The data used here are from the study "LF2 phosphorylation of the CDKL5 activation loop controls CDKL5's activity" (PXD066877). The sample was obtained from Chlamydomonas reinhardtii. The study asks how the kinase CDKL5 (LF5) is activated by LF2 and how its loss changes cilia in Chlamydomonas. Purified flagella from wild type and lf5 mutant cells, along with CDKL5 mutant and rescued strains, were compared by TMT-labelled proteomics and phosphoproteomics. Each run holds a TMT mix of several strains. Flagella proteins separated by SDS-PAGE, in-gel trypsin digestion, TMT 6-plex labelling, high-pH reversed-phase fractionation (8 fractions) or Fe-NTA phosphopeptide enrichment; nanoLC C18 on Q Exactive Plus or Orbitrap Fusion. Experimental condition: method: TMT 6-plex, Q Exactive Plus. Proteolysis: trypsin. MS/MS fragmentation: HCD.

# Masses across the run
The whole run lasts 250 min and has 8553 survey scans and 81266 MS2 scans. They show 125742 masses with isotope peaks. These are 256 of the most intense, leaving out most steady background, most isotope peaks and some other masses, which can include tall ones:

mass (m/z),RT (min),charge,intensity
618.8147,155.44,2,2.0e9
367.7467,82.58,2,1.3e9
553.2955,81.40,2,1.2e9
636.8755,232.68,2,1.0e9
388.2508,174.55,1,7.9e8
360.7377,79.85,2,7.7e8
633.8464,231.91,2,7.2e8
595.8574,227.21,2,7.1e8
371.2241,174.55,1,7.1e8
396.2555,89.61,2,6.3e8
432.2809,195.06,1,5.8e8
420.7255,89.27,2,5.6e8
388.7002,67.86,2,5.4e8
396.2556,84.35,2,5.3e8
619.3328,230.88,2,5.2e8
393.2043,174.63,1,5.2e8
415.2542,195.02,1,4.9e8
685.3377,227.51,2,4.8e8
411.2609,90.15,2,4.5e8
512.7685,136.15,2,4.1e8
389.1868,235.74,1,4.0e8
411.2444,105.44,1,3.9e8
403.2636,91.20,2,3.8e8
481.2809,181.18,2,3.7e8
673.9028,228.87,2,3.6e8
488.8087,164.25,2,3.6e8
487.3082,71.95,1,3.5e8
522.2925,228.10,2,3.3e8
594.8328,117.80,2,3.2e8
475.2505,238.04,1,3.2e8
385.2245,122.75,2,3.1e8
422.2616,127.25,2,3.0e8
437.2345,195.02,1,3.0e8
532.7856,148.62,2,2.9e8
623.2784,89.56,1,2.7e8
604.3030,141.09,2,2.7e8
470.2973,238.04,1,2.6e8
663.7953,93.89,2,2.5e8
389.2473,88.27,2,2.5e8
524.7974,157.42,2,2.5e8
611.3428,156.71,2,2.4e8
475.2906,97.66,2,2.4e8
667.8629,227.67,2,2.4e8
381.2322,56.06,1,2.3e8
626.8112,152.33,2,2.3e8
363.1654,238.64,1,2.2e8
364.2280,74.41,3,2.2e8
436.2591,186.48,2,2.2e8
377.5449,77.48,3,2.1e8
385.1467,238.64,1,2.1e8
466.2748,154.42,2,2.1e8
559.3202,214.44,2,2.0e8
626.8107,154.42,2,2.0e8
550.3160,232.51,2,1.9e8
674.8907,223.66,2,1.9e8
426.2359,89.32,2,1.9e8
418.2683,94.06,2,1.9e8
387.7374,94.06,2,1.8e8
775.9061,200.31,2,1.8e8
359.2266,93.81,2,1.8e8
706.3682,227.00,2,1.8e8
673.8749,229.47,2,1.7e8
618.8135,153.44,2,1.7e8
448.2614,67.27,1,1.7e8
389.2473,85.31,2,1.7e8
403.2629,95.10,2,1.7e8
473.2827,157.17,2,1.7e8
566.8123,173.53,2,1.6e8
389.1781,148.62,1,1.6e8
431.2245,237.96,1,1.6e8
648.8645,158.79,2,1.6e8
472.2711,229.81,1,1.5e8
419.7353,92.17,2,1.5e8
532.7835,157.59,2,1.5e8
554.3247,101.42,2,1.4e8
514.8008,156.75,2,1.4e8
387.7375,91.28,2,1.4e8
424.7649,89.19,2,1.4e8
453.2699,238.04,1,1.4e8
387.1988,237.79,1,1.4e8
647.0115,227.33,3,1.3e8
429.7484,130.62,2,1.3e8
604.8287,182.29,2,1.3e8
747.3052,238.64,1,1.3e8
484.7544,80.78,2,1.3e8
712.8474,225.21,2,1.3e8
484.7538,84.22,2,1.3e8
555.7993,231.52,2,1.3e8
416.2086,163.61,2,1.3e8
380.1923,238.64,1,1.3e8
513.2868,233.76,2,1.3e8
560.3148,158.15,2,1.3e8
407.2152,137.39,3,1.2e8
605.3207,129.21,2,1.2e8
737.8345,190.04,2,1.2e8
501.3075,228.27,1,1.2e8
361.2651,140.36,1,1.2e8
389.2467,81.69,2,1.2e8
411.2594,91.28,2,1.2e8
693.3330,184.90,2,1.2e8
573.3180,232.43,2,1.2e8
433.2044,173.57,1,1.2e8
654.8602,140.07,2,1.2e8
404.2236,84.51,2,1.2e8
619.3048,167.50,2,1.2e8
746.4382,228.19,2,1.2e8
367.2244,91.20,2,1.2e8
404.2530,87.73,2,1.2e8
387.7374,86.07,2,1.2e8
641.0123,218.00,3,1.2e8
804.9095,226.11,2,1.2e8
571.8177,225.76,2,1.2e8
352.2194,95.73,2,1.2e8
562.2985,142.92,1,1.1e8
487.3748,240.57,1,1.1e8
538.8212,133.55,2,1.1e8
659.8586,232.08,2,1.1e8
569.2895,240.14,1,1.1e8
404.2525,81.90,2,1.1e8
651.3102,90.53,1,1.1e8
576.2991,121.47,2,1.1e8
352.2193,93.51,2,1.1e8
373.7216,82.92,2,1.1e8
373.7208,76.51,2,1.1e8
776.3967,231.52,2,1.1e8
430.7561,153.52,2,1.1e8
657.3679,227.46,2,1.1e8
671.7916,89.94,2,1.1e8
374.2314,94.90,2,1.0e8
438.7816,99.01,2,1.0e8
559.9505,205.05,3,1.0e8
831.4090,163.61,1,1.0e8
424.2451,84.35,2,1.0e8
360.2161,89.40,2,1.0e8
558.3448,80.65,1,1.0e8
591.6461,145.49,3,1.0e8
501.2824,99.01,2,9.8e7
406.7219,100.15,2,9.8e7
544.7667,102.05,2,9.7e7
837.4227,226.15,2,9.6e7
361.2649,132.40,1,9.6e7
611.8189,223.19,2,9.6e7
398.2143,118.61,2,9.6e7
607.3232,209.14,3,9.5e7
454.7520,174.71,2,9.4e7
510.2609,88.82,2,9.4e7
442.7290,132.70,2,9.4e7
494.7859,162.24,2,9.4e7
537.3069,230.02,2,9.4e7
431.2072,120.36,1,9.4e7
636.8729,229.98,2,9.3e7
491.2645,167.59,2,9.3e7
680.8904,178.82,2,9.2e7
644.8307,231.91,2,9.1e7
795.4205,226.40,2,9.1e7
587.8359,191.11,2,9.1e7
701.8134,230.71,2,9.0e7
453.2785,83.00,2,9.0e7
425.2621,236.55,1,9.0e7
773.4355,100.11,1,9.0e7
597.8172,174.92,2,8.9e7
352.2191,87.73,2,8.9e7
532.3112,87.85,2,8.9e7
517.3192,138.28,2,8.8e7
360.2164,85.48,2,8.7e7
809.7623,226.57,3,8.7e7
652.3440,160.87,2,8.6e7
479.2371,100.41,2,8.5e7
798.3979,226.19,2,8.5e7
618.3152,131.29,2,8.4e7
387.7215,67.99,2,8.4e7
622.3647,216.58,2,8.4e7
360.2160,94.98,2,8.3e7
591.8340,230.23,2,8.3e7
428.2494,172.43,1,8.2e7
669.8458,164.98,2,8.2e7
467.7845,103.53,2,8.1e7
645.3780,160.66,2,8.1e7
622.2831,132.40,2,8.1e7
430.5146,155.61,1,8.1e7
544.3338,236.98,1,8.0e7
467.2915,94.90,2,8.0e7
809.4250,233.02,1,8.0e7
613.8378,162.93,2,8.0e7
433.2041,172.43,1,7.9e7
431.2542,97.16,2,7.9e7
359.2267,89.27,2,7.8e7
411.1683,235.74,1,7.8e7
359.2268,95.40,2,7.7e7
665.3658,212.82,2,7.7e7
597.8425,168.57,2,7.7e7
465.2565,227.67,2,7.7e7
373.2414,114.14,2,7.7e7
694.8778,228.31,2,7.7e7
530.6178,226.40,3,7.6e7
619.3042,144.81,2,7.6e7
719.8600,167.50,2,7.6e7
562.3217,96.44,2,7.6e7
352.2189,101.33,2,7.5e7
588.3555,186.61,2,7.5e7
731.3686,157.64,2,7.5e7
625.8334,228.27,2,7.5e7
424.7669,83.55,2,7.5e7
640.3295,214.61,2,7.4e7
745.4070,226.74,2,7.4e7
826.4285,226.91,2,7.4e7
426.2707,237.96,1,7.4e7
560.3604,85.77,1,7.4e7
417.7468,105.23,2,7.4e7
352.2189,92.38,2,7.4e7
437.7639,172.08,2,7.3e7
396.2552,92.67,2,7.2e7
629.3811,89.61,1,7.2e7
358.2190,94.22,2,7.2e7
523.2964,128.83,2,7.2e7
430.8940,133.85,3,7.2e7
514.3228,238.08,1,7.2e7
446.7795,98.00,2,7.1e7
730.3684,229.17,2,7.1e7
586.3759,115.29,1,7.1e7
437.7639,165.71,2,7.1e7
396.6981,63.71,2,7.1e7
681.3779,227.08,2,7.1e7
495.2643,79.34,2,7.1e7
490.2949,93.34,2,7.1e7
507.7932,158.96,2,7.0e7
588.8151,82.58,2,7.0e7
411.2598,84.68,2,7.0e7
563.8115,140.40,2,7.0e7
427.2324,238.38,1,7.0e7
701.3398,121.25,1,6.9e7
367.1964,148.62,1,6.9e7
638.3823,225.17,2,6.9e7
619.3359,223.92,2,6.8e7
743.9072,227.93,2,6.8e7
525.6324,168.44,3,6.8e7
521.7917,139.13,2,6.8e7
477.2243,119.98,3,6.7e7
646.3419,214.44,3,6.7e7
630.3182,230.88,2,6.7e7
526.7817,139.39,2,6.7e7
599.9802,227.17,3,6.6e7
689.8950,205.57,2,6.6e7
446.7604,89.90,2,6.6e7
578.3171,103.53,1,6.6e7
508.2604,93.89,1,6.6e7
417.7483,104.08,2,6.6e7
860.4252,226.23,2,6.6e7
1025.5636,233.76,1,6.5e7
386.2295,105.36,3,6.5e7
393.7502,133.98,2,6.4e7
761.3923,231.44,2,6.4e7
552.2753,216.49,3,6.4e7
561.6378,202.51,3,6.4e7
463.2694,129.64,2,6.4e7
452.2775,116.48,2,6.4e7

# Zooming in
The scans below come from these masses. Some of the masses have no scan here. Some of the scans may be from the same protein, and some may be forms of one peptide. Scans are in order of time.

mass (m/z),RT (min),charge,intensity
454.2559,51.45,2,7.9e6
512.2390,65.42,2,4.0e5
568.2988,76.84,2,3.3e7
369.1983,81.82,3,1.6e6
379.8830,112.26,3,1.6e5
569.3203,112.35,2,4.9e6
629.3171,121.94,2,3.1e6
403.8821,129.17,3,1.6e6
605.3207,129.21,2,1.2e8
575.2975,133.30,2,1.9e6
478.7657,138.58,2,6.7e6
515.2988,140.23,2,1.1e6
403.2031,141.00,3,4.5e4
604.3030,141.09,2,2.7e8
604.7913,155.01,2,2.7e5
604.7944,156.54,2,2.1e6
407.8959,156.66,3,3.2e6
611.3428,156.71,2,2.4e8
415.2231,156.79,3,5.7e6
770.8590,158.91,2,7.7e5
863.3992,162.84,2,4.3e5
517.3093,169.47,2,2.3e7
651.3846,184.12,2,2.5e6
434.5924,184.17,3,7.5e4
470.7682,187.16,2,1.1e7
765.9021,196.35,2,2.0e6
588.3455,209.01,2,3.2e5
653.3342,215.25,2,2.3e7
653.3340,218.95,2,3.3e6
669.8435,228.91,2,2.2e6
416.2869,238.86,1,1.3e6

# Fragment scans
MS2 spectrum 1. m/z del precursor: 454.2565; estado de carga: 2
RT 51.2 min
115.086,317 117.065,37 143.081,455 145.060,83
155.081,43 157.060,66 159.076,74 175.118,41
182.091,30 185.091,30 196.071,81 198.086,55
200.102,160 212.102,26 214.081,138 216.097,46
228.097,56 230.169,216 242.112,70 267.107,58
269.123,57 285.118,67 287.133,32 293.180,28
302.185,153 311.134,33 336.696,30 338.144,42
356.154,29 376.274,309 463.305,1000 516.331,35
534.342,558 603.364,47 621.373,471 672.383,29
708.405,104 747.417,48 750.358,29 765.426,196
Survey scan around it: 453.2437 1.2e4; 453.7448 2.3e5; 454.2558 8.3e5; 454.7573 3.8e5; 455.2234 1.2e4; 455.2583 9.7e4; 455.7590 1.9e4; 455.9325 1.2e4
Rank 1: AAGSSASK(tmt)
Conf.: 99%
Protein: Uncharacterized protein (CHLRE_09g392867v5, A0A2K3DCH9)
Annotation:
- 376.274: y1
- 463.305: y2
- 534.342: y3
- 621.373: y4
- 708.405: y5
- 765.426: y6
- 143.081: b2
- 200.102: b3
- 287.133: b4
- 516.331: y3-H2O
- 603.364: y4-H2O
- 302.185: y4-H2O 2+
- 747.417: y6-H2O
- 182.091: b3-H2O
- 269.123: b4-H2O
- 356.154: b5-H2O
- 115.086: a2
- 117.065: int GS-CO
- 145.060: int GS
- 159.076: int SA
- 198.086: int AGS-H2O
- 216.097: int AGS
- 230.169: tag ion

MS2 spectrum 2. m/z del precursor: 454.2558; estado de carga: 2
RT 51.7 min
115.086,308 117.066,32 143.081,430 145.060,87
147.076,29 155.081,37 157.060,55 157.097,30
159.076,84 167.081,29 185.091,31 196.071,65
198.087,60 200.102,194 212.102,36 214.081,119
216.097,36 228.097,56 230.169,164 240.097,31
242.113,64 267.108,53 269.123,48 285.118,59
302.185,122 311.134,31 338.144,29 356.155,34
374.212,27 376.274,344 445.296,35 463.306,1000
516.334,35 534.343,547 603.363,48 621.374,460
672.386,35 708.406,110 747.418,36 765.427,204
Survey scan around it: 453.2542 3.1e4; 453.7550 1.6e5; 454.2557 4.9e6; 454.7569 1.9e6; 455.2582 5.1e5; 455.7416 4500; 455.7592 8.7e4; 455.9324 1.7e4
Same precursor as scan 1. The peaks in common include that scan's b2, b3, y1, y2, y3, y4, y5 and y6.
Rank 1: AAGSSASK(tmt)
Conf.: 99%
Protein: Uncharacterized protein (CHLRE_09g392867v5, A0A2K3DCH9)
Annotation:
- 376.274: y1
- 463.306: y2
- 534.343: y3
- 621.374: y4
- 708.406: y5
- 765.427: y6
- 143.081: b2
- 200.102: b3
- 445.296: y2-H2O
- 516.334: y3-H2O
- 603.363: y4-H2O
- 302.185: y4-H2O 2+
- 747.418: y6-H2O
- 374.212: y6-H2O 2+
- 269.123: b4-H2O
- 356.155: b5-H2O
- 115.086: a2
- 117.066: int GS-CO
- 145.060: int GS
- 159.076: int SA
- 198.087: int AGS-H2O
- 216.097: int AGS
- 230.169: tag ion

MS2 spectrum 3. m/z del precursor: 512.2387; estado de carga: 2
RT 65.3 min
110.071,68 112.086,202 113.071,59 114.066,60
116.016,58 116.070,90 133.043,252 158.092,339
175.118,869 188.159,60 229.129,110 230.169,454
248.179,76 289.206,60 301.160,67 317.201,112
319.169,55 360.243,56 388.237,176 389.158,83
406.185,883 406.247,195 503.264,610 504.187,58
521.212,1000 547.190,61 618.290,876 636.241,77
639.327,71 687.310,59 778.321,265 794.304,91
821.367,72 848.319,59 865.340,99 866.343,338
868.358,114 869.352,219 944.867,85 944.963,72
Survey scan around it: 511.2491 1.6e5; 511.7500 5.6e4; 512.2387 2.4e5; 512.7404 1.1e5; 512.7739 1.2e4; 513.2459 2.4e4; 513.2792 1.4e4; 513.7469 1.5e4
Rank 1: (tmt)-SADDC(cam)AR
Conf.: 99%
Protein: Uncharacterized protein (CHLRE_09g392867v5, A0A2K3DCH9)
Annotation:
- 175.118: y1
- 406.185: y3
- 521.212: y4
- 636.241: y5
- 317.201: b1
- 388.237: b2
- 503.264: b3
- 618.290: b4
- 778.321: b5
- 158.092: y1-NH3
- 229.129: y2-NH3
- 389.158: y3-NH3
- 504.187: y4-NH3
- 289.206: a1
- 360.243: a2
- 112.086: R-NH3 immonium
- 133.043: C(cam) immonium
- 230.169: tag ion

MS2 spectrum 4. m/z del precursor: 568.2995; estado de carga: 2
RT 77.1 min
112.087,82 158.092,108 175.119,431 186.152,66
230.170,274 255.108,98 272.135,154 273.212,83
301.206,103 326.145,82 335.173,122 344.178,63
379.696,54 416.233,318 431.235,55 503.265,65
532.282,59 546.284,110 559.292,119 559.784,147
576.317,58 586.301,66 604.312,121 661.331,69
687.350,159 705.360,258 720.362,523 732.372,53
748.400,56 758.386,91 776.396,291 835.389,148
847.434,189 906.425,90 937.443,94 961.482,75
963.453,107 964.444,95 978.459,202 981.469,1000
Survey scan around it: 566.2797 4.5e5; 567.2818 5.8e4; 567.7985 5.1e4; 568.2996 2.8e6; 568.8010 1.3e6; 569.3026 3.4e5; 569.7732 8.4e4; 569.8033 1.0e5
Rank 1: (tmt)-ADSTTAANR
Conf.: 99%
Protein: a variant or close relative of Uncharacterized protein (CHLRE_09g392867v5, A0A2K3DCH9)
Annotation:
- 175.119: y1
- 431.235: y4
- 532.282: y5
- 720.362: y7
- 835.389: y8
- 301.206: b1
- 416.233: b2
- 503.265: b3
- 604.312: b4
- 705.360: b5
- 776.396: b6
- 847.434: b7
- 961.482: b8
- 158.092: y1-NH3
- 272.135: y2-NH3
- 586.301: b4-H2O
- 687.350: b5-H2O
- 758.386: b6-H2O
- 273.212: a1
- 576.317: a4
- 748.400: a6
- 559.292: precursor-H2O 2+
- 559.784: precursor-NH3 2+
- 112.087: R-NH3 immonium
- 230.170: tag ion

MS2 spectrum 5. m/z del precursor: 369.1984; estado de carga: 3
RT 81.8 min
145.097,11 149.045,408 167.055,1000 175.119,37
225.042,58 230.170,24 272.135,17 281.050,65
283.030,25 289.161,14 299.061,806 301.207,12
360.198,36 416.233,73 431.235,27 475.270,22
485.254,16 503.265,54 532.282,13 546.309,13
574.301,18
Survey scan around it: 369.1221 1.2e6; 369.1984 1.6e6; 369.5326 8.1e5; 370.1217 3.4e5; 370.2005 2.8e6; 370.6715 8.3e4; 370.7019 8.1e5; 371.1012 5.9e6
Rank 1: (tmt)-ADSATAANR
Conf.: 90%
Protein: Uncharacterized protein (CHLRE_09g392867v5, A0A2K3DCH9)
Annotation:
- 175.119: y1
- 289.161: y2
- 360.198: y3
- 431.235: y4
- 532.282: y5
- 301.207: b1
- 416.233: b2
- 503.265: b3
- 574.301: b4
- 272.135: y2-NH3
- 485.254: b3-H2O
- 475.270: a3
- 546.309: a4
- 230.170: tag ion

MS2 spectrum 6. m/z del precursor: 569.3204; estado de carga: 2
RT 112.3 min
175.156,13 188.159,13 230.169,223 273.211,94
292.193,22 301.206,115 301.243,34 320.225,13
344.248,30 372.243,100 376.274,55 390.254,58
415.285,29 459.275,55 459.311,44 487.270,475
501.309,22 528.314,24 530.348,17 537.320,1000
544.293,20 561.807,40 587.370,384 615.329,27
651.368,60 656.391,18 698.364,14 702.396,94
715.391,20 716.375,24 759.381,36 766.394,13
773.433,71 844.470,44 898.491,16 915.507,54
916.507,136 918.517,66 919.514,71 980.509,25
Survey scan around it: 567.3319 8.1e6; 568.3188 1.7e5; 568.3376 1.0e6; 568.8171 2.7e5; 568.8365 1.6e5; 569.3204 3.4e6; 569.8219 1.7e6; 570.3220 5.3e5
Rank 1: (tmt)-AAN(deam)GAM(ox)K(tmt)
Conf.: 99%
Protein: Uncharacterized protein (CHLRE_09g392867v5, A0A2K3DCH9)
Annotation:
- 376.274: y1
- 651.368: y4
- 766.394: y5
- 301.206: b1
- 372.243: b2
- 487.270: b3
- 544.293: b4
- 615.329: b5
- 459.311: y2-CH4SO
- 530.348: y3-CH4SO
- 587.370: y4-CH4SO
- 702.396: y5-CH4SO
- 773.433: y6-CH4SO
- 698.364: b6-CH4SO
- 273.211: a1
- 344.248: a2
- 459.275: a3
- 537.320: precursor-CH4SO 2+
- 230.169: tag ion

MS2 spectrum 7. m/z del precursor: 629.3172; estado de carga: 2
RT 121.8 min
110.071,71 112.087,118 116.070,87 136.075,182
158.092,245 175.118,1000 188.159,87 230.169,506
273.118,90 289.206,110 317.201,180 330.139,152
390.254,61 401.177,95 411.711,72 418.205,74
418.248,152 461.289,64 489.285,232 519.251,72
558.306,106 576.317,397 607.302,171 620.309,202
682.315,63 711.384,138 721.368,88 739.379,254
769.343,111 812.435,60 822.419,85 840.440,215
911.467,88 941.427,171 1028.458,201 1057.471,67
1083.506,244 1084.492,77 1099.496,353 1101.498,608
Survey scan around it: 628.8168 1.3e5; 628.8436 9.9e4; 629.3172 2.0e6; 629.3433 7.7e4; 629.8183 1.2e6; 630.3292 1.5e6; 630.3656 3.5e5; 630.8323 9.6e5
Rank 1: (tmt)-STASYTAGDR
Conf.: 99%
Protein: Uncharacterized protein (CHLRE_09g392867v5, A0A2K3DCH9)
Annotation:
- 175.118: y1
- 418.205: y4
- 519.251: y5
- 682.315: y6
- 769.343: y7
- 941.427: y9
- 317.201: b1
- 418.248: b2
- 489.285: b3
- 576.317: b4
- 739.379: b5
- 911.467: b7
- 1083.506: b9
- 158.092: y1-NH3
- 273.118: y2-NH3
- 330.139: y3-NH3
- 401.177: y4-NH3
- 558.306: b4-H2O
- 721.368: b5-H2O
- 822.419: b6-H2O
- 289.206: a1
- 390.254: a2
- 461.289: a3
- 711.384: a5
- 620.309: precursor-H2O 2+
- 112.087: R-NH3 immonium
- 136.075: Y immonium
- 230.169: tag ion

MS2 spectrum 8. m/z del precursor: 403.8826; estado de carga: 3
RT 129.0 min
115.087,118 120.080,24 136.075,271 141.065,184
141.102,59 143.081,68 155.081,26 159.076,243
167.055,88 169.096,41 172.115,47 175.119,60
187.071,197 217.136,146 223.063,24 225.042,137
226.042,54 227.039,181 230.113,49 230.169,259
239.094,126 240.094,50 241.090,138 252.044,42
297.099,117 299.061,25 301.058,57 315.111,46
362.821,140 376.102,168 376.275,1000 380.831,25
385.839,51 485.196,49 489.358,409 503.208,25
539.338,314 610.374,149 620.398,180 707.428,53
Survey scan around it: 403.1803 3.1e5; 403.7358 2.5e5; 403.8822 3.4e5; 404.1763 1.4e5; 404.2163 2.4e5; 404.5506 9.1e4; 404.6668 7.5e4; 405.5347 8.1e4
Rank 1: AASDTGPAYK(tmt)
Conf.: 99%
Protein: Uncharacterized protein (CHLRE_09g392867v5, A0A2K3DCH9)
Annotation:
- 376.275: y1
- 539.338: y2
- 610.374: y3
- 707.428: y4
- 143.081: b2
- 230.113: b3
- 503.208: b6
- 485.196: b6-H2O
- 115.087: a2
- 136.075: Y immonium
- 230.169: tag ion

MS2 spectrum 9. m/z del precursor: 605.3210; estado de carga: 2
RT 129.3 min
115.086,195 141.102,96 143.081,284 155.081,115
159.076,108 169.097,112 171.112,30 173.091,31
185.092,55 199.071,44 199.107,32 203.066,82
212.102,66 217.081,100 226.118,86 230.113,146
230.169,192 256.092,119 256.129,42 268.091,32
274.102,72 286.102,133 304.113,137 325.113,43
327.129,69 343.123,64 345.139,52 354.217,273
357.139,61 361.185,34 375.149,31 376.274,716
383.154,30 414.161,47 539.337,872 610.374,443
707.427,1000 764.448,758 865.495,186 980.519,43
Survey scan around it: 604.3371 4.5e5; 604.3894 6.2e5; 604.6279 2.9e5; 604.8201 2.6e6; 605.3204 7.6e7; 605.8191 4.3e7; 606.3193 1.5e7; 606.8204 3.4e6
Same neutral mass as scan 8, at another charge and at about the same time. Shared peaks include scan 8's b2, b3, y1, y2, y3 and y4.
Rank 1: AASDTGPAYK(tmt)
Conf.: 99%
Protein: Uncharacterized protein (CHLRE_09g392867v5, A0A2K3DCH9)
Annotation:
- 376.274: y1
- 539.337: y2
- 610.374: y3
- 707.427: y4
- 764.448: y5
- 865.495: y6
- 980.519: y7
- 143.081: b2
- 230.113: b3
- 345.139: b4
- 212.102: b3-H2O
- 327.129: b4-H2O
- 115.086: a2
- 141.102: int PA-CO
- 155.081: int GP
- 159.076: int AS
- 169.097: int PA
- 199.071: int DT-H2O
- 203.066: int SD
- 217.081: int DT
- 226.118: int GPA
- 256.092: int ASD-H2O
- 256.129: int TGP
- 274.102: int ASD
- 286.102: int SDT-H2O
- 304.113: int SDT
- 375.149: int ASDT
- 230.169: tag ion

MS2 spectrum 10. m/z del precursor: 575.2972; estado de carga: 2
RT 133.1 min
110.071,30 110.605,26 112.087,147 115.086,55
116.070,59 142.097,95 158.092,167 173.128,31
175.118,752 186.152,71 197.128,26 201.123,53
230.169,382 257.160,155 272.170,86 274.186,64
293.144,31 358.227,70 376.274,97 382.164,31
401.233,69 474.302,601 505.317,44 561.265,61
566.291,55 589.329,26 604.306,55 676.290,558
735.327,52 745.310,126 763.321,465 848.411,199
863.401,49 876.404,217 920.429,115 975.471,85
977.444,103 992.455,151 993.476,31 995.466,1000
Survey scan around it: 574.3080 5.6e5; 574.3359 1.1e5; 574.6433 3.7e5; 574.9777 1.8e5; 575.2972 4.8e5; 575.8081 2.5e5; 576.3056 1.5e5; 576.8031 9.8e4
Rank 1: (tmt)-GNC(cam)DSIVR
Conf.: 99%
Protein: a variant or close relative of Uncharacterized protein (CHLRE_09g392867v5, A0A2K3DCH9)
Annotation:
- 175.118: y1
- 274.186: y2
- 474.302: y4
- 589.329: y5
- 863.401: y7
- 401.233: b2
- 561.265: b3
- 676.290: b4
- 763.321: b5
- 876.404: b6
- 975.471: b7
- 158.092: y1-NH3
- 257.160: y2-NH3
- 745.310: b5-H2O
- 735.327: a5
- 848.411: a6
- 566.291: precursor-H2O 2+
- 173.128: int SI-CO
- 201.123: int SI
- 112.087: R-NH3 immonium
- 230.169: tag ion

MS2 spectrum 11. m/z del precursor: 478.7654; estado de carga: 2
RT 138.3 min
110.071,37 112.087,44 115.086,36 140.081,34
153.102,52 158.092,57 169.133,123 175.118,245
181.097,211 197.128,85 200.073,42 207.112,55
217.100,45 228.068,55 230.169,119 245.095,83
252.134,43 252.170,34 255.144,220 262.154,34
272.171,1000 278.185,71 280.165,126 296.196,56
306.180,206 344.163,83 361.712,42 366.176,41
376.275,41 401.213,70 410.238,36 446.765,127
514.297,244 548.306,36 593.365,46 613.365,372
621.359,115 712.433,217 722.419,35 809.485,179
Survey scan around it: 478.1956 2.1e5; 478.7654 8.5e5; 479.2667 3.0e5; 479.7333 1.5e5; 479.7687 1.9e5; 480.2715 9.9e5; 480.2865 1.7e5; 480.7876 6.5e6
Rank 1: M(ox)PVVIEPR
Conf.: 99%
Protein: Uncharacterized protein (CHLRE_09g392867v5, A0A2K3DCH9)
Annotation:
- 175.118: y1
- 272.171: y2
- 401.213: y3
- 514.297: y4
- 613.365: y5
- 712.433: y6
- 809.485: y7
- 245.095: b2
- 344.163: b3
- 158.092: y1-NH3
- 255.144: y2-NH3
- 181.097: b2-CH4SO
- 280.165: b3-CH4SO
- 621.359: b6-CH4SO
- 217.100: a2
- 446.765: precursor-CH4SO 2+
- 169.133: int PV-CO
- 197.128: int PV
- 296.196: int PVV
- 112.087: R-NH3 immonium

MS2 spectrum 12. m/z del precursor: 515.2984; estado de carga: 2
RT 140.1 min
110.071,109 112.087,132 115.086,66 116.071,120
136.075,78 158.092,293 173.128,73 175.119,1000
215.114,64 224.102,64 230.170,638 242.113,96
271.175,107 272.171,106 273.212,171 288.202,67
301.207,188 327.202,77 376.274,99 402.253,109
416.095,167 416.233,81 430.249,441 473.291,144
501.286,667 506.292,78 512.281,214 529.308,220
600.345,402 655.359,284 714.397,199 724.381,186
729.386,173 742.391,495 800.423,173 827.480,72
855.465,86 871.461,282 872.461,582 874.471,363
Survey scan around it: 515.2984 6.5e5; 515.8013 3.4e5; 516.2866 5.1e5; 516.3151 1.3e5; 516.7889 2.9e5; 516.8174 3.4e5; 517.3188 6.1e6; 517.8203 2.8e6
Rank 1: (tmt)-AEAPGSLR
Conf.: 99%
Protein: Nucleoside diphosphate kinase (CHLRE_12g558700v5, A8JGW5)
Annotation:
- 175.119: y1
- 288.202: y2
- 529.308: y5
- 600.345: y6
- 729.386: y7
- 301.207: b1
- 430.249: b2
- 501.286: b3
- 655.359: b5
- 742.391: b6
- 158.092: y1-NH3
- 271.175: y2-NH3
- 512.281: y5-NH3
- 724.381: b6-H2O
- 273.212: a1
- 402.253: a2
- 473.291: a3
- 714.397: a6
- 506.292: precursor-H2O 2+
- 224.102: int PGS-H2O
- 242.113: int PGS
- 112.087: R-NH3 immonium
- 230.170: tag ion

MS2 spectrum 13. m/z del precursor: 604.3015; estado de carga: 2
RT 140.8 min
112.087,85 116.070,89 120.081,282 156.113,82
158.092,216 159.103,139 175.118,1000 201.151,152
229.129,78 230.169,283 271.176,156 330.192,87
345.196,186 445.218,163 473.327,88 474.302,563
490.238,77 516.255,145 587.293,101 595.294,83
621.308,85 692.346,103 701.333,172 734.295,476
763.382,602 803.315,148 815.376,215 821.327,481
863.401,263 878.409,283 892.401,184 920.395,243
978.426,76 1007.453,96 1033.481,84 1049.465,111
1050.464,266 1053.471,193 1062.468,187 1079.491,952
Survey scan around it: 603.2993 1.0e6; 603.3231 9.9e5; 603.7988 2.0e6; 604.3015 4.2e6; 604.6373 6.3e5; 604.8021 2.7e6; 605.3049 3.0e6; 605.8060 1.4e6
Rank 1: (tmt)-DNC(cam)DSVIR
Conf.: 99%
Protein: Uncharacterized protein (CHLRE_09g392867v5, A0A2K3DCH9)
Annotation:
- 175.118: y1
- 474.302: y4
- 863.401: y7
- 345.196: b1
- 734.295: b4
- 821.327: b5
- 920.395: b6
- 1033.481: b7
- 158.092: y1-NH3
- 271.176: y2-NH3
- 803.315: b5-H2O
- 892.401: a6
- 595.294: precursor-H2O 2+
- 112.087: R-NH3 immonium
- 230.169: tag ion

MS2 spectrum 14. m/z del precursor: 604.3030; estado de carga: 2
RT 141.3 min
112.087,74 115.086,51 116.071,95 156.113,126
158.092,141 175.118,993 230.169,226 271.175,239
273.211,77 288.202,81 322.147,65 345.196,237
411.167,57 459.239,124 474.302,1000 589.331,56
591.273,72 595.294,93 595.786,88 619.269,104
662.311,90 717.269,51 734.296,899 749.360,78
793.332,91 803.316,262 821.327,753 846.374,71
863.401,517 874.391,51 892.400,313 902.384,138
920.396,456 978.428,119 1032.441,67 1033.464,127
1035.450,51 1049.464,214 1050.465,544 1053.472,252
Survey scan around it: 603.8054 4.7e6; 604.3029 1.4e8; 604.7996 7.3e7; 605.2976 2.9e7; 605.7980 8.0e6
Same precursor as scan 13. The peaks in common include scan 13's b1, b4, b5, b6, y1, y4 and y7.
Rank 1: (tmt)-DNC(cam)DSVIR
Conf.: 99%
Protein: Uncharacterized protein (CHLRE_09g392867v5, A0A2K3DCH9)
Annotation:
- 175.118: y1
- 288.202: y2
- 474.302: y4
- 589.331: y5
- 749.360: y6
- 863.401: y7
- 345.196: b1
- 459.239: b2
- 619.269: b3
- 734.296: b4
- 821.327: b5
- 920.396: b6
- 158.092: y1-NH3
- 271.175: y2-NH3
- 846.374: y7-NH3
- 717.269: b4-NH3
- 803.316: b5-H2O
- 902.384: b6-H2O
- 591.273: a3
- 793.332: a5
- 892.400: a6
- 595.294: precursor-H2O 2+
- 595.786: precursor-NH3 2+
- 112.087: R-NH3 immonium
- 230.169: tag ion

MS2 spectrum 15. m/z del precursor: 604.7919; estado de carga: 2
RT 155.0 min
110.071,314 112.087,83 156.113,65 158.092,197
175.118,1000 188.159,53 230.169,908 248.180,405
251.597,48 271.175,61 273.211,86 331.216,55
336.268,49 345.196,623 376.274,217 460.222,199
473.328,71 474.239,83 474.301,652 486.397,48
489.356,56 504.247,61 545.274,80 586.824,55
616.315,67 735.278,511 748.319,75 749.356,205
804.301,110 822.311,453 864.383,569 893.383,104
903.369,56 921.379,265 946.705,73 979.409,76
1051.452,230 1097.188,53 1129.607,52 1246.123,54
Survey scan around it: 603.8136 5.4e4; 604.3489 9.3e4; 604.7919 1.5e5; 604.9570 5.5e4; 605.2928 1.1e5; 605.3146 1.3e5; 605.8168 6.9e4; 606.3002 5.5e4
Compared with scan 14, this peptide measures about 0.98 Da heavier. Shared peaks include scan 14's b1, y1, y4 and y6. Shifted by that mass: scan 14's b2 to 460.222, b4 to 735.278, b5 to 822.311, b6 to 921.379, y7 to 864.383.
Rank 1: (tmt)-DN(deam)C(cam)DSVIR
Conf.: 99%
Protein: Uncharacterized protein (CHLRE_09g392867v5, A0A2K3DCH9)
Annotation:
- 175.118: y1
- 474.301: y4
- 749.356: y6
- 864.383: y7
- 345.196: b1
- 460.222: b2
- 735.278: b4
- 822.311: b5
- 921.379: b6
- 158.092: y1-NH3
- 271.175: y2-NH3
- 804.301: b5-H2O
- 903.369: b6-H2O
- 893.383: a6
- 112.087: R-NH3 immonium
- 230.169: tag ion

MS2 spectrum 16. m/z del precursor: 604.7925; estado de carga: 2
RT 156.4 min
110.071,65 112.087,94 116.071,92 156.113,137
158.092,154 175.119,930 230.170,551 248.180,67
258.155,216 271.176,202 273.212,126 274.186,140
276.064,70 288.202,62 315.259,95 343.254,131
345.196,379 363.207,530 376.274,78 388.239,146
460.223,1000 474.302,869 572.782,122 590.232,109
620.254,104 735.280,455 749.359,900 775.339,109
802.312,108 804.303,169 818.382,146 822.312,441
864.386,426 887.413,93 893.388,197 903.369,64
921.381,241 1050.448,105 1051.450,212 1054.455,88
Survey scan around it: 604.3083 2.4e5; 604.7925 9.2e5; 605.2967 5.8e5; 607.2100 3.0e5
The same precursor as scan 15. The peaks in common include that scan's b2, b4, b5, b6, y1, y4, y6 and y7.
Rank 1: (tmt)-DN(deam)C(cam)DSVIR
Conf.: 99%
Protein: Uncharacterized protein (CHLRE_09g392867v5, A0A2K3DCH9)
Annotation:
- 175.119: y1
- 288.202: y2
- 474.302: y4
- 749.359: y6
- 864.386: y7
- 345.196: b1
- 460.223: b2
- 620.254: b3
- 735.280: b4
- 822.312: b5
- 921.381: b6
- 158.092: y1-NH3
- 271.176: y2-NH3
- 804.303: b5-H2O
- 903.369: b6-H2O
- 893.388: a6
- 276.064: int N(deam)C(cam)
- 112.087: R-NH3 immonium
- 230.170: tag ion

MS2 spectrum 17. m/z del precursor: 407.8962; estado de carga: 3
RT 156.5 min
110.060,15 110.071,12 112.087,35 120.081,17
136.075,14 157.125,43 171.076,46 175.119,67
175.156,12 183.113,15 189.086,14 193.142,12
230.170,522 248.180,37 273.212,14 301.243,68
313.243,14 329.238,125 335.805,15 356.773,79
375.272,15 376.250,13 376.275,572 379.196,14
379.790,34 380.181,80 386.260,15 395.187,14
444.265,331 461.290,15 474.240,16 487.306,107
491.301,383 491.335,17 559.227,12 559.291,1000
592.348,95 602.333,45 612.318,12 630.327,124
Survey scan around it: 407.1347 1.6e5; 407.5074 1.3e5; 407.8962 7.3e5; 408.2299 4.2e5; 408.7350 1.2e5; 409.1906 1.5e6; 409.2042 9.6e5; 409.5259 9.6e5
Rank 1: (tmt)-VDDATDK(tmt)
Conf.: 99%
Protein: Uncharacterized protein (CHLRE_09g392867v5, A0A2K3DCH9)
Annotation:
- 376.275: y1
- 491.301: y2
- 592.348: y3
- 329.238: b1
- 444.265: b2
- 559.291: b3
- 630.327: b4
- 612.318: b4-H2O
- 301.243: a1
- 602.333: a4
- 230.170: tag ion

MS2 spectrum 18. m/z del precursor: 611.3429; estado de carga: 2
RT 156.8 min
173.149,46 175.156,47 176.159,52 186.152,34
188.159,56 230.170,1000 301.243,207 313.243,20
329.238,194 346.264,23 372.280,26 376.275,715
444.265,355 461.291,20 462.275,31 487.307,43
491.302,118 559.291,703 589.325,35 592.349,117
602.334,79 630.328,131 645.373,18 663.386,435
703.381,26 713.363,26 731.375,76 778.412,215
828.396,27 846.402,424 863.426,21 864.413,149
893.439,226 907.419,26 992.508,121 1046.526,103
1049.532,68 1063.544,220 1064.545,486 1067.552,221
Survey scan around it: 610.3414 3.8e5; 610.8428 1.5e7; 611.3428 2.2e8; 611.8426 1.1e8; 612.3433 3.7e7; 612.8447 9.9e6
The same neutral mass as scan 17, in a different charge state and at about the same time. Shared peaks include scan 17's b1, b2, b3, b4, y1, y2 and y3.
Rank 1: (tmt)-VDDATDK(tmt)
Conf.: 99%
Protein: Uncharacterized protein (CHLRE_09g392867v5, A0A2K3DCH9)
Annotation:
- 376.275: y1
- 491.302: y2
- 592.349: y3
- 663.386: y4
- 778.412: y5
- 893.439: y6
- 329.238: b1
- 444.265: b2
- 559.291: b3
- 630.328: b4
- 731.375: b5
- 846.402: b6
- 645.373: y4-H2O
- 713.363: b5-H2O
- 828.396: b6-H2O
- 301.243: a1
- 703.381: a5
- 602.334: precursor-H2O 2+
- 230.170: tag ion

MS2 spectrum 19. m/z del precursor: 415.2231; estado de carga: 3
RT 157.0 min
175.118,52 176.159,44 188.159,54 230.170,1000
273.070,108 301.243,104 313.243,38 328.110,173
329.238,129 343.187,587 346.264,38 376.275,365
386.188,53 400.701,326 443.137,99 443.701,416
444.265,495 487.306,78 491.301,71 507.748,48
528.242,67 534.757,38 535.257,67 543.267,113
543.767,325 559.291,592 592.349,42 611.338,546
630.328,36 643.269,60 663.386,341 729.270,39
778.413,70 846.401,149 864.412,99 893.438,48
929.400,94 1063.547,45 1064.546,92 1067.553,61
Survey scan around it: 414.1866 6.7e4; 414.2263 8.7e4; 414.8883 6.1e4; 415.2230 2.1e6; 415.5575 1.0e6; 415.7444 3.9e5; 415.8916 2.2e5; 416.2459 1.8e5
Compared with scan 18, the neutral mass is about 21.98 Da heavier. Recurring here: scan 18's b1, b2, b3, b4 and y1.
Rank 1: (tmt)-VDDATDK(tmt) plus a sodium ion in place of a proton (+21.982 Da), site not determined
Conf.: 90%
Protein: Uncharacterized protein (CHLRE_09g392867v5, A0A2K3DCH9)
Annotation:
- 376.275: y1
- 343.187: y4 2+
- 400.701: y5 2+
- 329.238: b1
- 444.265: b2
- 559.291: b3
- 630.328: b4
- 301.243: a1
- 230.170: tag ion

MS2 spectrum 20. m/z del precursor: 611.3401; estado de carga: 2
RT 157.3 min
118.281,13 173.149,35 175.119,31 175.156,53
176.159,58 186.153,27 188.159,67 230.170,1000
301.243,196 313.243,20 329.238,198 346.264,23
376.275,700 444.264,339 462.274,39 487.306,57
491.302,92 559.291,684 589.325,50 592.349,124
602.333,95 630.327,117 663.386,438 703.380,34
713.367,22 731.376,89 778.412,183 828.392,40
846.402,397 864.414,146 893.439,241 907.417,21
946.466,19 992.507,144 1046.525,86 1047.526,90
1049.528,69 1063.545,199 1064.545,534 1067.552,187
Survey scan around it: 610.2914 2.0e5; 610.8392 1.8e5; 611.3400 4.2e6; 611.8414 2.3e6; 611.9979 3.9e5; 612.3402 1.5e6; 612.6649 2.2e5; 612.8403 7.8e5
The same neutral mass as scan 17, in a different charge state. Recurring here: that scan's b1, b2, b3, b4, y1, y2 and y3.
Rank 1: (tmt)-VDDATDK(tmt)
Conf.: 99%
Protein: Uncharacterized protein (CHLRE_09g392867v5, A0A2K3DCH9)
Annotation:
- 376.275: y1
- 491.302: y2
- 592.349: y3
- 663.386: y4
- 778.412: y5
- 893.439: y6
- 329.238: b1
- 444.264: b2
- 559.291: b3
- 630.327: b4
- 731.376: b5
- 846.402: b6
- 713.367: b5-H2O
- 828.392: b6-H2O
- 301.243: a1
- 703.380: a5
- 602.333: precursor-H2O 2+
- 230.170: tag ion

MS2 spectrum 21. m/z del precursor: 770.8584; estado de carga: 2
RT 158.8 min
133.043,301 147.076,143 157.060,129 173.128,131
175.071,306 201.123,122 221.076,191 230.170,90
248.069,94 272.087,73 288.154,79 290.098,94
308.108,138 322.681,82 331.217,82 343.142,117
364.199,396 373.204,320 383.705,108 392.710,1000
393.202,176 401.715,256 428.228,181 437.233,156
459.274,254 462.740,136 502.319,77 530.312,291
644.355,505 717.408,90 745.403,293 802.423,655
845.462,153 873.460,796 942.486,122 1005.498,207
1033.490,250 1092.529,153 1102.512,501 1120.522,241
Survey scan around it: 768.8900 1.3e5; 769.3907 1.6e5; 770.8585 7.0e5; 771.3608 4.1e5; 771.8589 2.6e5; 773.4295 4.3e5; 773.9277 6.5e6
Rank 1: (tmt)-TQANTGAC(cam)SISSD
Conf.: 99%
Protein: Uncharacterized protein (CHLRE_09g392867v5, A0A2K3DCH9)
Annotation:
- 221.076: y2
- 308.108: y3
- 331.217: b1
- 459.274: b2
- 530.312: b3
- 644.355: b4
- 745.403: b5
- 802.423: b6
- 873.460: b7
- 1033.490: b8
- 1120.522: b9
- 290.098: y3-H2O
- 1102.512: b9-H2O
- 502.319: a3
- 717.408: a5
- 845.462: a7
- 1005.498: a8
- 1092.529: a9
- 147.076: int SS-CO
- 157.060: int SS-H2O
- 173.128: int SI-CO
- 175.071: int SS
- 201.123: int SI
- 248.069: int C(cam)S
- 288.154: int SIS
- 133.043: C(cam) immonium
- 230.170: tag ion

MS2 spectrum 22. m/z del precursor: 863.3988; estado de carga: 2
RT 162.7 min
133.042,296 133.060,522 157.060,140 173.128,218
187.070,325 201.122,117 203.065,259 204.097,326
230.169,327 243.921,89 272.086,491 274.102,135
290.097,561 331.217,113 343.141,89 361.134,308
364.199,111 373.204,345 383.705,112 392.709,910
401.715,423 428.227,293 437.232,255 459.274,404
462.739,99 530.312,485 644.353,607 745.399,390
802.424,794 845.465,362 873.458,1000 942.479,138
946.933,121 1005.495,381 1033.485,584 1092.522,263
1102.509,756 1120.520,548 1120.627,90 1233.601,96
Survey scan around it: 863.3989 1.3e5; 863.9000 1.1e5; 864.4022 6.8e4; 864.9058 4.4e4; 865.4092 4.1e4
Relative to scan 21, this peptide measures about 185.08 Da heavier. Shared peaks include that scan's b2, b3, b4, b5, b6, b7, b8 and b9.
Rank 1: (tmt)-TQANTGAC(cam)SISSDAN
Conf.: 99%
Protein: Uncharacterized protein (CHLRE_09g392867v5, A0A2K3DCH9)
Annotation:
- 133.060: y1
- 204.097: y2
- 331.217: b1
- 459.274: b2
- 530.312: b3
- 644.353: b4
- 745.399: b5
- 802.424: b6
- 873.458: b7
- 1033.485: b8
- 1120.520: b9
- 1233.601: b10
- 187.070: y2-NH3
- 1102.509: b9-H2O
- 845.465: a7
- 1005.495: a8
- 1092.522: a9
- 173.128: int SI-CO
- 201.122: int SI
- 203.065: int SD
- 272.086: int SSD-H2O
- 274.102: int SDA
- 290.097: int SSD
- 361.134: int SSDA
- 133.042: C(cam) immonium
- 230.169: tag ion

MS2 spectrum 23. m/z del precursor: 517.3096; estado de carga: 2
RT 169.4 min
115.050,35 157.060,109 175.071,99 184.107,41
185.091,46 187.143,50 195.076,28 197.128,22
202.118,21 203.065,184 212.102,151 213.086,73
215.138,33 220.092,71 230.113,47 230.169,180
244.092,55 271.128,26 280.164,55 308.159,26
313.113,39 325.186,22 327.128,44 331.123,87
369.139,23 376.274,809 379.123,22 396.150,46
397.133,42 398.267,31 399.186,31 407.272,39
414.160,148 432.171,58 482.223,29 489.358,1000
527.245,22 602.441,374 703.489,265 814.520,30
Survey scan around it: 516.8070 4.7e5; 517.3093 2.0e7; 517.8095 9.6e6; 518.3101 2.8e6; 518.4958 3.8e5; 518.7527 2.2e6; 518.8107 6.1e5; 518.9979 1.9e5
Rank 1: SDQTLLK(tmt)
Conf.: 99%
Protein: Uncharacterized protein (CHLRE_09g392867v5, A0A2K3DCH9)
Annotation:
- 376.274: y1
- 489.358: y2
- 602.441: y3
- 703.489: y4
- 203.065: b2
- 331.123: b3
- 432.171: b4
- 814.520: y5-NH3
- 407.272: y5-H2O 2+
- 313.113: b3-H2O
- 414.160: b4-H2O
- 527.245: b5-H2O
- 175.071: a2
- 187.143: int TL-CO
- 197.128: int TL-H2O
- 202.118: int QT-CO
- 212.102: int QT-H2O
- 215.138: int TL
- 230.113: int QT
- 244.092: int DQ
- 230.169: tag ion

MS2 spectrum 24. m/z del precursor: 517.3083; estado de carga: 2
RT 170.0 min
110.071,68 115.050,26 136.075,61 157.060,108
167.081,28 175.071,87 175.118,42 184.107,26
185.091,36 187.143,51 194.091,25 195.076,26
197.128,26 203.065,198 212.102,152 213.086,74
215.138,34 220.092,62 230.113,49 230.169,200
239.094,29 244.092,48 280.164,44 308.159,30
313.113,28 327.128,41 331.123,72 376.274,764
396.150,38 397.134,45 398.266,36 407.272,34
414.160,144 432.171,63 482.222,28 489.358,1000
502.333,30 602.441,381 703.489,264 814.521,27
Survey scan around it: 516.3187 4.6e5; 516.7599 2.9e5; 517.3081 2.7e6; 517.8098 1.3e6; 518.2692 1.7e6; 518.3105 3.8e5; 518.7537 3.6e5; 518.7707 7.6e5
The same precursor as scan 23. Recurring here: that scan's b2, b3, b4, y1, y2, y3 and y4.
Rank 1: SDQTLLK(tmt)
Conf.: 98%
Protein: Uncharacterized protein (CHLRE_09g392867v5, A0A2K3DCH9)
Annotation:
- 376.274: y1
- 489.358: y2
- 602.441: y3
- 703.489: y4
- 203.065: b2
- 331.123: b3
- 432.171: b4
- 814.521: y5-NH3
- 407.272: y5-H2O 2+
- 313.113: b3-H2O
- 414.160: b4-H2O
- 175.071: a2
- 187.143: int TL-CO
- 197.128: int TL-H2O
- 212.102: int QT-H2O
- 215.138: int TL
- 230.113: int QT
- 244.092: int DQ
- 230.169: tag ion

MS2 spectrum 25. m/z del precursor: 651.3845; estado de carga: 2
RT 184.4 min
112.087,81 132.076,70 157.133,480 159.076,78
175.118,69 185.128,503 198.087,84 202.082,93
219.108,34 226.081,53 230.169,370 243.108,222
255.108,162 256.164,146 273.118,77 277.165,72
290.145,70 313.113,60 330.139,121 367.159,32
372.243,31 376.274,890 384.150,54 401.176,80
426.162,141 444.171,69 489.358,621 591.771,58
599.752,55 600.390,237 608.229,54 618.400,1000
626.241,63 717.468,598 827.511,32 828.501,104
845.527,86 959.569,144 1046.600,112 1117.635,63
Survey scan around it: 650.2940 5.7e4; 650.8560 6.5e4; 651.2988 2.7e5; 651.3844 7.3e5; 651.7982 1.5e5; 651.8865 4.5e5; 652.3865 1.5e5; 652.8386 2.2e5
Rank 1: AIASNQVEIK(tmt)
Conf.: 99%
Protein: Uncharacterized protein (CHLRE_09g392867v5, A0A2K3DCH9)
Annotation:
- 376.274: y1
- 489.358: y2
- 618.400: y3
- 717.468: y4
- 845.527: y5
- 959.569: y6
- 1046.600: y7
- 1117.635: y8
- 185.128: b2
- 256.164: b3
- 600.390: y3-H2O
- 827.511: y5-H2O
- 828.501: y5-NH3
- 157.133: a2
- 159.076: int AS
- 202.082: int SN
- 243.108: int NQ
- 255.108: int ASN-H2O
- 273.118: int ASN
- 330.139: int SNQ
- 401.176: int ASNQ
- 230.169: tag ion

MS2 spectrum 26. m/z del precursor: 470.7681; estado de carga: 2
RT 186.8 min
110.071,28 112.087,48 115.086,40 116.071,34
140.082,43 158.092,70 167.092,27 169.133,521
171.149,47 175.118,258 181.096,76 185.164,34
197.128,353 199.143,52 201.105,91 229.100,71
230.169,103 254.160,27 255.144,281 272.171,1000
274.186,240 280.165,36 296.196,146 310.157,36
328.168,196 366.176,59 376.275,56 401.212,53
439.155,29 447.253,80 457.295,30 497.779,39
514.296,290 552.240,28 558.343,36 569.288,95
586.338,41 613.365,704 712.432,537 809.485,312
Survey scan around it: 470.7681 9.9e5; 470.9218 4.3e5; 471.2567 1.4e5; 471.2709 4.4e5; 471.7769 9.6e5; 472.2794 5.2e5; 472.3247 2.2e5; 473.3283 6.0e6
Relative to scan 11, this peptide measures about 15.99 Da lighter. Shared peaks include that scan's y1, y2, y3, y4, y5, y6 and y7. Shifted by that mass: that scan's b2 to 229.100, b3 to 328.168.
Rank 1: MPVVIEPR
Conf.: 99%
Protein: Uncharacterized protein (CHLRE_09g392867v5, A0A2K3DCH9)
Annotation:
- 175.118: y1
- 272.171: y2
- 401.212: y3
- 514.296: y4
- 613.365: y5
- 712.432: y6
- 809.485: y7
- 229.100: b2
- 328.168: b3
- 158.092: y1-NH3
- 254.160: y2-H2O
- 255.144: y2-NH3
- 310.157: b3-H2O
- 201.105: a2
- 169.133: int PV-CO
- 171.149: int VV-CO
- 197.128: int PV
- 199.143: int VV
- 296.196: int PVV
- 112.087: R-NH3 immonium

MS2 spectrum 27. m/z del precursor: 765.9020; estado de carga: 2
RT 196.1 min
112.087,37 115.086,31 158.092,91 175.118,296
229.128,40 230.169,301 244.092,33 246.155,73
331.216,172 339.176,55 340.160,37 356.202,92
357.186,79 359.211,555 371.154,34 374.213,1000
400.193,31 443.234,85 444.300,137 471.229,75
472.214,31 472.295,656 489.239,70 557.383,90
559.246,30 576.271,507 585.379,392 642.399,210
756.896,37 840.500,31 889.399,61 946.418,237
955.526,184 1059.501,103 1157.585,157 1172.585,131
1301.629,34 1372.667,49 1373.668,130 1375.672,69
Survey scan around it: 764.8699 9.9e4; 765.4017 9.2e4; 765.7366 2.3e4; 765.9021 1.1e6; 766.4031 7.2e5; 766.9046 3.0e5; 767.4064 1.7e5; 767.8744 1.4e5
Rank 1: (tmt)-ELIGPTDSN(deam)QAR
Conf.: 99%
Protein: Nucleoside diphosphate kinase (CHLRE_12g558700v5, A8JGW5)
Annotation:
- 175.118: y1
- 246.155: y2
- 374.213: y3
- 489.239: y4
- 576.271: y5
- 889.399: y8
- 946.418: y9
- 1059.501: y10
- 1172.585: y11
- 359.211: b1
- 472.295: b2
- 585.379: b3
- 642.399: b4
- 840.500: b6
- 955.526: b7
- 1157.585: b9
- 158.092: y1-NH3
- 229.128: y2-NH3
- 356.202: y3-H2O
- 357.186: y3-NH3
- 471.229: y4-H2O
- 472.214: y4-NH3
- 559.246: y5-NH3
- 331.216: a1
- 444.300: a2
- 557.383: a3
- 756.896: precursor-H2O 2+
- 244.092: int N(deam)Q
- 371.154: int GPTD
- 112.087: R-NH3 immonium
- 230.169: tag ion

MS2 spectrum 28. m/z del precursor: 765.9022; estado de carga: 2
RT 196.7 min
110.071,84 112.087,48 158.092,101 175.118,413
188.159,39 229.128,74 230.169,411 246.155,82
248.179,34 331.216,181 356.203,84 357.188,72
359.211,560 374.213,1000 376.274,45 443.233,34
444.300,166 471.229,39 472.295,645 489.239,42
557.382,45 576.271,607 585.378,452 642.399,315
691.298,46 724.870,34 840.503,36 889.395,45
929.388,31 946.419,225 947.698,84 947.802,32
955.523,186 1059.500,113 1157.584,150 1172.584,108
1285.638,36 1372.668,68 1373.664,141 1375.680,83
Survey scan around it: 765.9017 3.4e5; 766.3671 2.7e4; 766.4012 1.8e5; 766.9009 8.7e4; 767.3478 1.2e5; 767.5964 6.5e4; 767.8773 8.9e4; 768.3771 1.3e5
The same precursor as scan 27. Recurring here: scan 27's y2, y3, y4, y5, y8, y9, y10 and y11.
Rank 1: (tmt)-ELIGPTDSN(deam)QAR
Conf.: 99%
Protein: Nucleoside diphosphate kinase (CHLRE_12g558700v5, A8JGW5)
Annotation:
- 175.118: y1
- 246.155: y2
- 374.213: y3
- 489.239: y4
- 576.271: y5
- 691.298: y6
- 889.395: y8
- 946.419: y9
- 1059.500: y10
- 1172.584: y11
- 359.211: b1
- 472.295: b2
- 585.378: b3
- 642.399: b4
- 840.503: b6
- 955.523: b7
- 1157.584: b9
- 1285.638: b10
- 158.092: y1-NH3
- 229.128: y2-NH3
- 356.203: y3-H2O
- 357.188: y3-NH3
- 471.229: y4-H2O
- 929.388: y9-NH3
- 331.216: a1
- 444.300: a2
- 557.382: a3
- 112.087: R-NH3 immonium
- 230.169: tag ion

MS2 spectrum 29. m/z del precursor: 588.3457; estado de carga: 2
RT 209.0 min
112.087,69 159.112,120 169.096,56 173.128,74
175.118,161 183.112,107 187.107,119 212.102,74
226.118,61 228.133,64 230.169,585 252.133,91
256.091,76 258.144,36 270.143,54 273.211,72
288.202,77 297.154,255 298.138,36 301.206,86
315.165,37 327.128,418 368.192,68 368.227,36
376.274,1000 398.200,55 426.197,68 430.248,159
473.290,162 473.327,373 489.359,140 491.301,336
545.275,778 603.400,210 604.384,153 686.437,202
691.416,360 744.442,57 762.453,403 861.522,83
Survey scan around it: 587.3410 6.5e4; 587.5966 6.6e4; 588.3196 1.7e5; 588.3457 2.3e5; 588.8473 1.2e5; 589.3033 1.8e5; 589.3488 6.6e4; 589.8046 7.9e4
Rank 1: AGVSVASLDK(tmt)
Conf.: 99%
Protein: Uncharacterized protein (CHLRE_09g392867v5, A0A2K3DCH9)
Annotation:
- 376.274: y1
- 491.301: y2
- 604.384: y3
- 691.416: y4
- 762.453: y5
- 861.522: y6
- 228.133: b3
- 315.165: b4
- 473.290: y2-H2O
- 744.442: y5-H2O
- 297.154: b4-H2O
- 258.144: int SVA
- 230.169: tag ion

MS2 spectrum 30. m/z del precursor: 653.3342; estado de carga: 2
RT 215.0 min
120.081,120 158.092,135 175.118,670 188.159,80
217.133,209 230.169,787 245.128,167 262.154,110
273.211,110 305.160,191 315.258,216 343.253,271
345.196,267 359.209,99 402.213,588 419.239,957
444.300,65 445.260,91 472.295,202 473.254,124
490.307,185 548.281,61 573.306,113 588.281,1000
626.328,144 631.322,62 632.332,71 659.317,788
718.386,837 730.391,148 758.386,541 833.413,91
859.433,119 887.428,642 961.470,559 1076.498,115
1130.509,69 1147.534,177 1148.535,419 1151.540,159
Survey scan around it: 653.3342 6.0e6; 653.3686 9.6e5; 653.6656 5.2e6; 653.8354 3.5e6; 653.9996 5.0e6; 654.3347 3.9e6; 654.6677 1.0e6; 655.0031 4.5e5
Rank 1: (tmt)-DGADAVEPFR
Conf.: 99%
Protein: Nucleoside diphosphate kinase (CHLRE_12g558700v5, A8JGW5)
Annotation:
- 175.118: y1
- 419.239: y3
- 548.281: y4
- 718.386: y6
- 833.413: y7
- 961.470: y9
- 345.196: b1
- 402.213: b2
- 473.254: b3
- 588.281: b4
- 659.317: b5
- 758.386: b6
- 887.428: b7
- 158.092: y1-NH3
- 305.160: y2-NH3
- 445.260: a3
- 631.322: a5
- 730.391: a6
- 859.433: a7
- 217.133: int PF-CO
- 245.128: int PF
- 120.081: F immonium
- 230.169: tag ion

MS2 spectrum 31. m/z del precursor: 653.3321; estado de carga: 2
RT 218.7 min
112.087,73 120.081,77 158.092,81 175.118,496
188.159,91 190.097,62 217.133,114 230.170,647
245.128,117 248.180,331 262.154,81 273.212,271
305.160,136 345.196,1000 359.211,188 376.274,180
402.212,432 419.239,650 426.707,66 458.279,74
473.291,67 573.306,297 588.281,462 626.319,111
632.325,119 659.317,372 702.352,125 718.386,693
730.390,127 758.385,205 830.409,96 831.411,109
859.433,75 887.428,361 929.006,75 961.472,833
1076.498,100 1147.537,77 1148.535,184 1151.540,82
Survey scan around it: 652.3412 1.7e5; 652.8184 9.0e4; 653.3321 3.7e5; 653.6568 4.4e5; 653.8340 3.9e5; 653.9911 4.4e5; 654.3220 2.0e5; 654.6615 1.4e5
Same precursor as scan 30, but 4 min later. Shared peaks include scan 30's b4, b5, b6, b7, y1, y3, y6 and y9.
Rank 1: (tmt)-DGADAVEPFR
Conf.: 90%
Protein: Nucleoside diphosphate kinase (CHLRE_12g558700v5, A8JGW5)
Annotation:
- 175.118: y1
- 419.239: y3
- 718.386: y6
- 961.472: y9
- 345.196: b1
- 588.281: b4
- 659.317: b5
- 758.385: b6
- 887.428: b7
- 158.092: y1-NH3
- 305.160: y2-NH3
- 730.390: a6
- 859.433: a7
- 217.133: int PF-CO
- 245.128: int PF
- 112.087: R-NH3 immonium
- 120.081: F immonium
- 230.170: tag ion

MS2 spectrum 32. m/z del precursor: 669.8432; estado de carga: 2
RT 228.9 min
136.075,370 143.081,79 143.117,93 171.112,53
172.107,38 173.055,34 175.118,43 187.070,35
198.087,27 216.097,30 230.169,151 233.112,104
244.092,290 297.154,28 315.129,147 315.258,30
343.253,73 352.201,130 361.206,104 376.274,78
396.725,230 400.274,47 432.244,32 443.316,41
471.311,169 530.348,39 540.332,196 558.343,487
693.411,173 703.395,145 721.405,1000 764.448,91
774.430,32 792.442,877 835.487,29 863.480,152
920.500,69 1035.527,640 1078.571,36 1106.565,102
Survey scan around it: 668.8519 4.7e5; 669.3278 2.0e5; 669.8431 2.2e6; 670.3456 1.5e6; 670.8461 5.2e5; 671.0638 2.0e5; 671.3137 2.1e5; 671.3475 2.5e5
Rank 1: (tmt)-LGASYAAGDAVD
Conf.: 99%
Protein: Uncharacterized protein (CHLRE_09g392867v5, A0A2K3DCH9)
Annotation:
- 233.112: y2
- 343.253: b1
- 400.274: b2
- 471.311: b3
- 558.343: b4
- 721.405: b5
- 792.442: b6
- 863.480: b7
- 920.500: b8
- 1035.527: b9
- 1106.565: b10
- 540.332: b4-H2O
- 703.395: b5-H2O
- 774.430: b6-H2O
- 315.258: a1
- 443.316: a3
- 530.348: a4
- 693.411: a5
- 764.448: a6
- 835.487: a7
- 1078.571: a10
- 143.081: int AA
- 143.117: int AV-CO
- 171.112: int AV
- 173.055: int GD
- 187.070: int DA
- 198.087: int GAS-H2O
- 216.097: int GAS
- 244.092: int AGD
- 315.129: int AAGD
- 136.075: Y immonium
- 230.169: tag ion

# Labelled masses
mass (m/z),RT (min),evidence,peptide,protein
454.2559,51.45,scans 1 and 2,AAGSSASK(tmt),Uncharacterized protein (A0A2K3DCH9)
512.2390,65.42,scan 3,(tmt)-SADDC(cam)AR,Uncharacterized protein (A0A2K3DCH9)
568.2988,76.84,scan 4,(tmt)-ADSTTAANR,a variant or close relative of Uncharacterized protein (A0A2K3DCH9)
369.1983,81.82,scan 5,(tmt)-ADSATAANR,Uncharacterized protein (A0A2K3DCH9)
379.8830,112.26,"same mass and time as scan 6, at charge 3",(tmt)-AAN(deam)GAM(ox)K(tmt),Uncharacterized protein (A0A2K3DCH9)
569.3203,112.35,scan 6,(tmt)-AAN(deam)GAM(ox)K(tmt),Uncharacterized protein (A0A2K3DCH9)
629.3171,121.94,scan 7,(tmt)-STASYTAGDR,Uncharacterized protein (A0A2K3DCH9)
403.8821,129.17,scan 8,AASDTGPAYK(tmt),Uncharacterized protein (A0A2K3DCH9)
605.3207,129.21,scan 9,AASDTGPAYK(tmt),Uncharacterized protein (A0A2K3DCH9)
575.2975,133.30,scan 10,(tmt)-GNC(cam)DSIVR,a variant or close relative of Uncharacterized protein (A0A2K3DCH9)
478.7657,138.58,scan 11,M(ox)PVVIEPR,Uncharacterized protein (A0A2K3DCH9)
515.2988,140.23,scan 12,(tmt)-AEAPGSLR,Nucleoside diphosphate kinase (A8JGW5)
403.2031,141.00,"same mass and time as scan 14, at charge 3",(tmt)-DNC(cam)DSVIR,Uncharacterized protein (A0A2K3DCH9)
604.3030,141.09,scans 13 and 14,(tmt)-DNC(cam)DSVIR,Uncharacterized protein (A0A2K3DCH9)
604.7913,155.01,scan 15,(tmt)-DN(deam)C(cam)DSVIR,Uncharacterized protein (A0A2K3DCH9)
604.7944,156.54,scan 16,(tmt)-DN(deam)C(cam)DSVIR,Uncharacterized protein (A0A2K3DCH9)
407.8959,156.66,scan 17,(tmt)-VDDATDK(tmt),Uncharacterized protein (A0A2K3DCH9)
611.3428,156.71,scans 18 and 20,(tmt)-VDDATDK(tmt),Uncharacterized protein (A0A2K3DCH9)
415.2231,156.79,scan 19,"(tmt)-VDDATDK(tmt) plus a sodium ion in place of a proton (+21.982 Da), site not determined",Uncharacterized protein (A0A2K3DCH9)
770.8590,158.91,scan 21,(tmt)-TQANTGAC(cam)SISSD,Uncharacterized protein (A0A2K3DCH9)
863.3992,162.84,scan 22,(tmt)-TQANTGAC(cam)SISSDAN,Uncharacterized protein (A0A2K3DCH9)
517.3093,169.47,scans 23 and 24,SDQTLLK(tmt),Uncharacterized protein (A0A2K3DCH9)
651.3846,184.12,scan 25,AIASNQVEIK(tmt),Uncharacterized protein (A0A2K3DCH9)
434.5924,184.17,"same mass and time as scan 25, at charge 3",AIASNQVEIK(tmt),Uncharacterized protein (A0A2K3DCH9)
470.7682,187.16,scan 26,MPVVIEPR,Uncharacterized protein (A0A2K3DCH9)
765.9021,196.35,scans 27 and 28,(tmt)-ELIGPTDSN(deam)QAR,Nucleoside diphosphate kinase (A8JGW5)
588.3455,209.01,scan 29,AGVSVASLDK(tmt),Uncharacterized protein (A0A2K3DCH9)
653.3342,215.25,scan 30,(tmt)-DGADAVEPFR,Nucleoside diphosphate kinase (A8JGW5)
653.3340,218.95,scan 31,(tmt)-DGADAVEPFR,Nucleoside diphosphate kinase (A8JGW5)
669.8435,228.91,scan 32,(tmt)-LGASYAAGDAVD,Uncharacterized protein (A0A2K3DCH9)
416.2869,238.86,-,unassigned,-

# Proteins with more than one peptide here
- Scans 1, 2, 3, 4, 5, 6, 7, 8, 9, 10, 11, 13, 14, 15, 16, 17, 18, 19, 20, 21, 22, 23, 24, 25, 26, 29 and 32: 17 peptides of Uncharacterized protein (CHLRE_09g392867v5, A0A2K3DCH9) or of its close relatives.
- Scans 12, 27, 28, 30 and 31: 3 peptides of Nucleoside diphosphate kinase (CHLRE_12g558700v5, A8JGW5). These scans cover residues 174-193 and 315-324 of its 380 residues.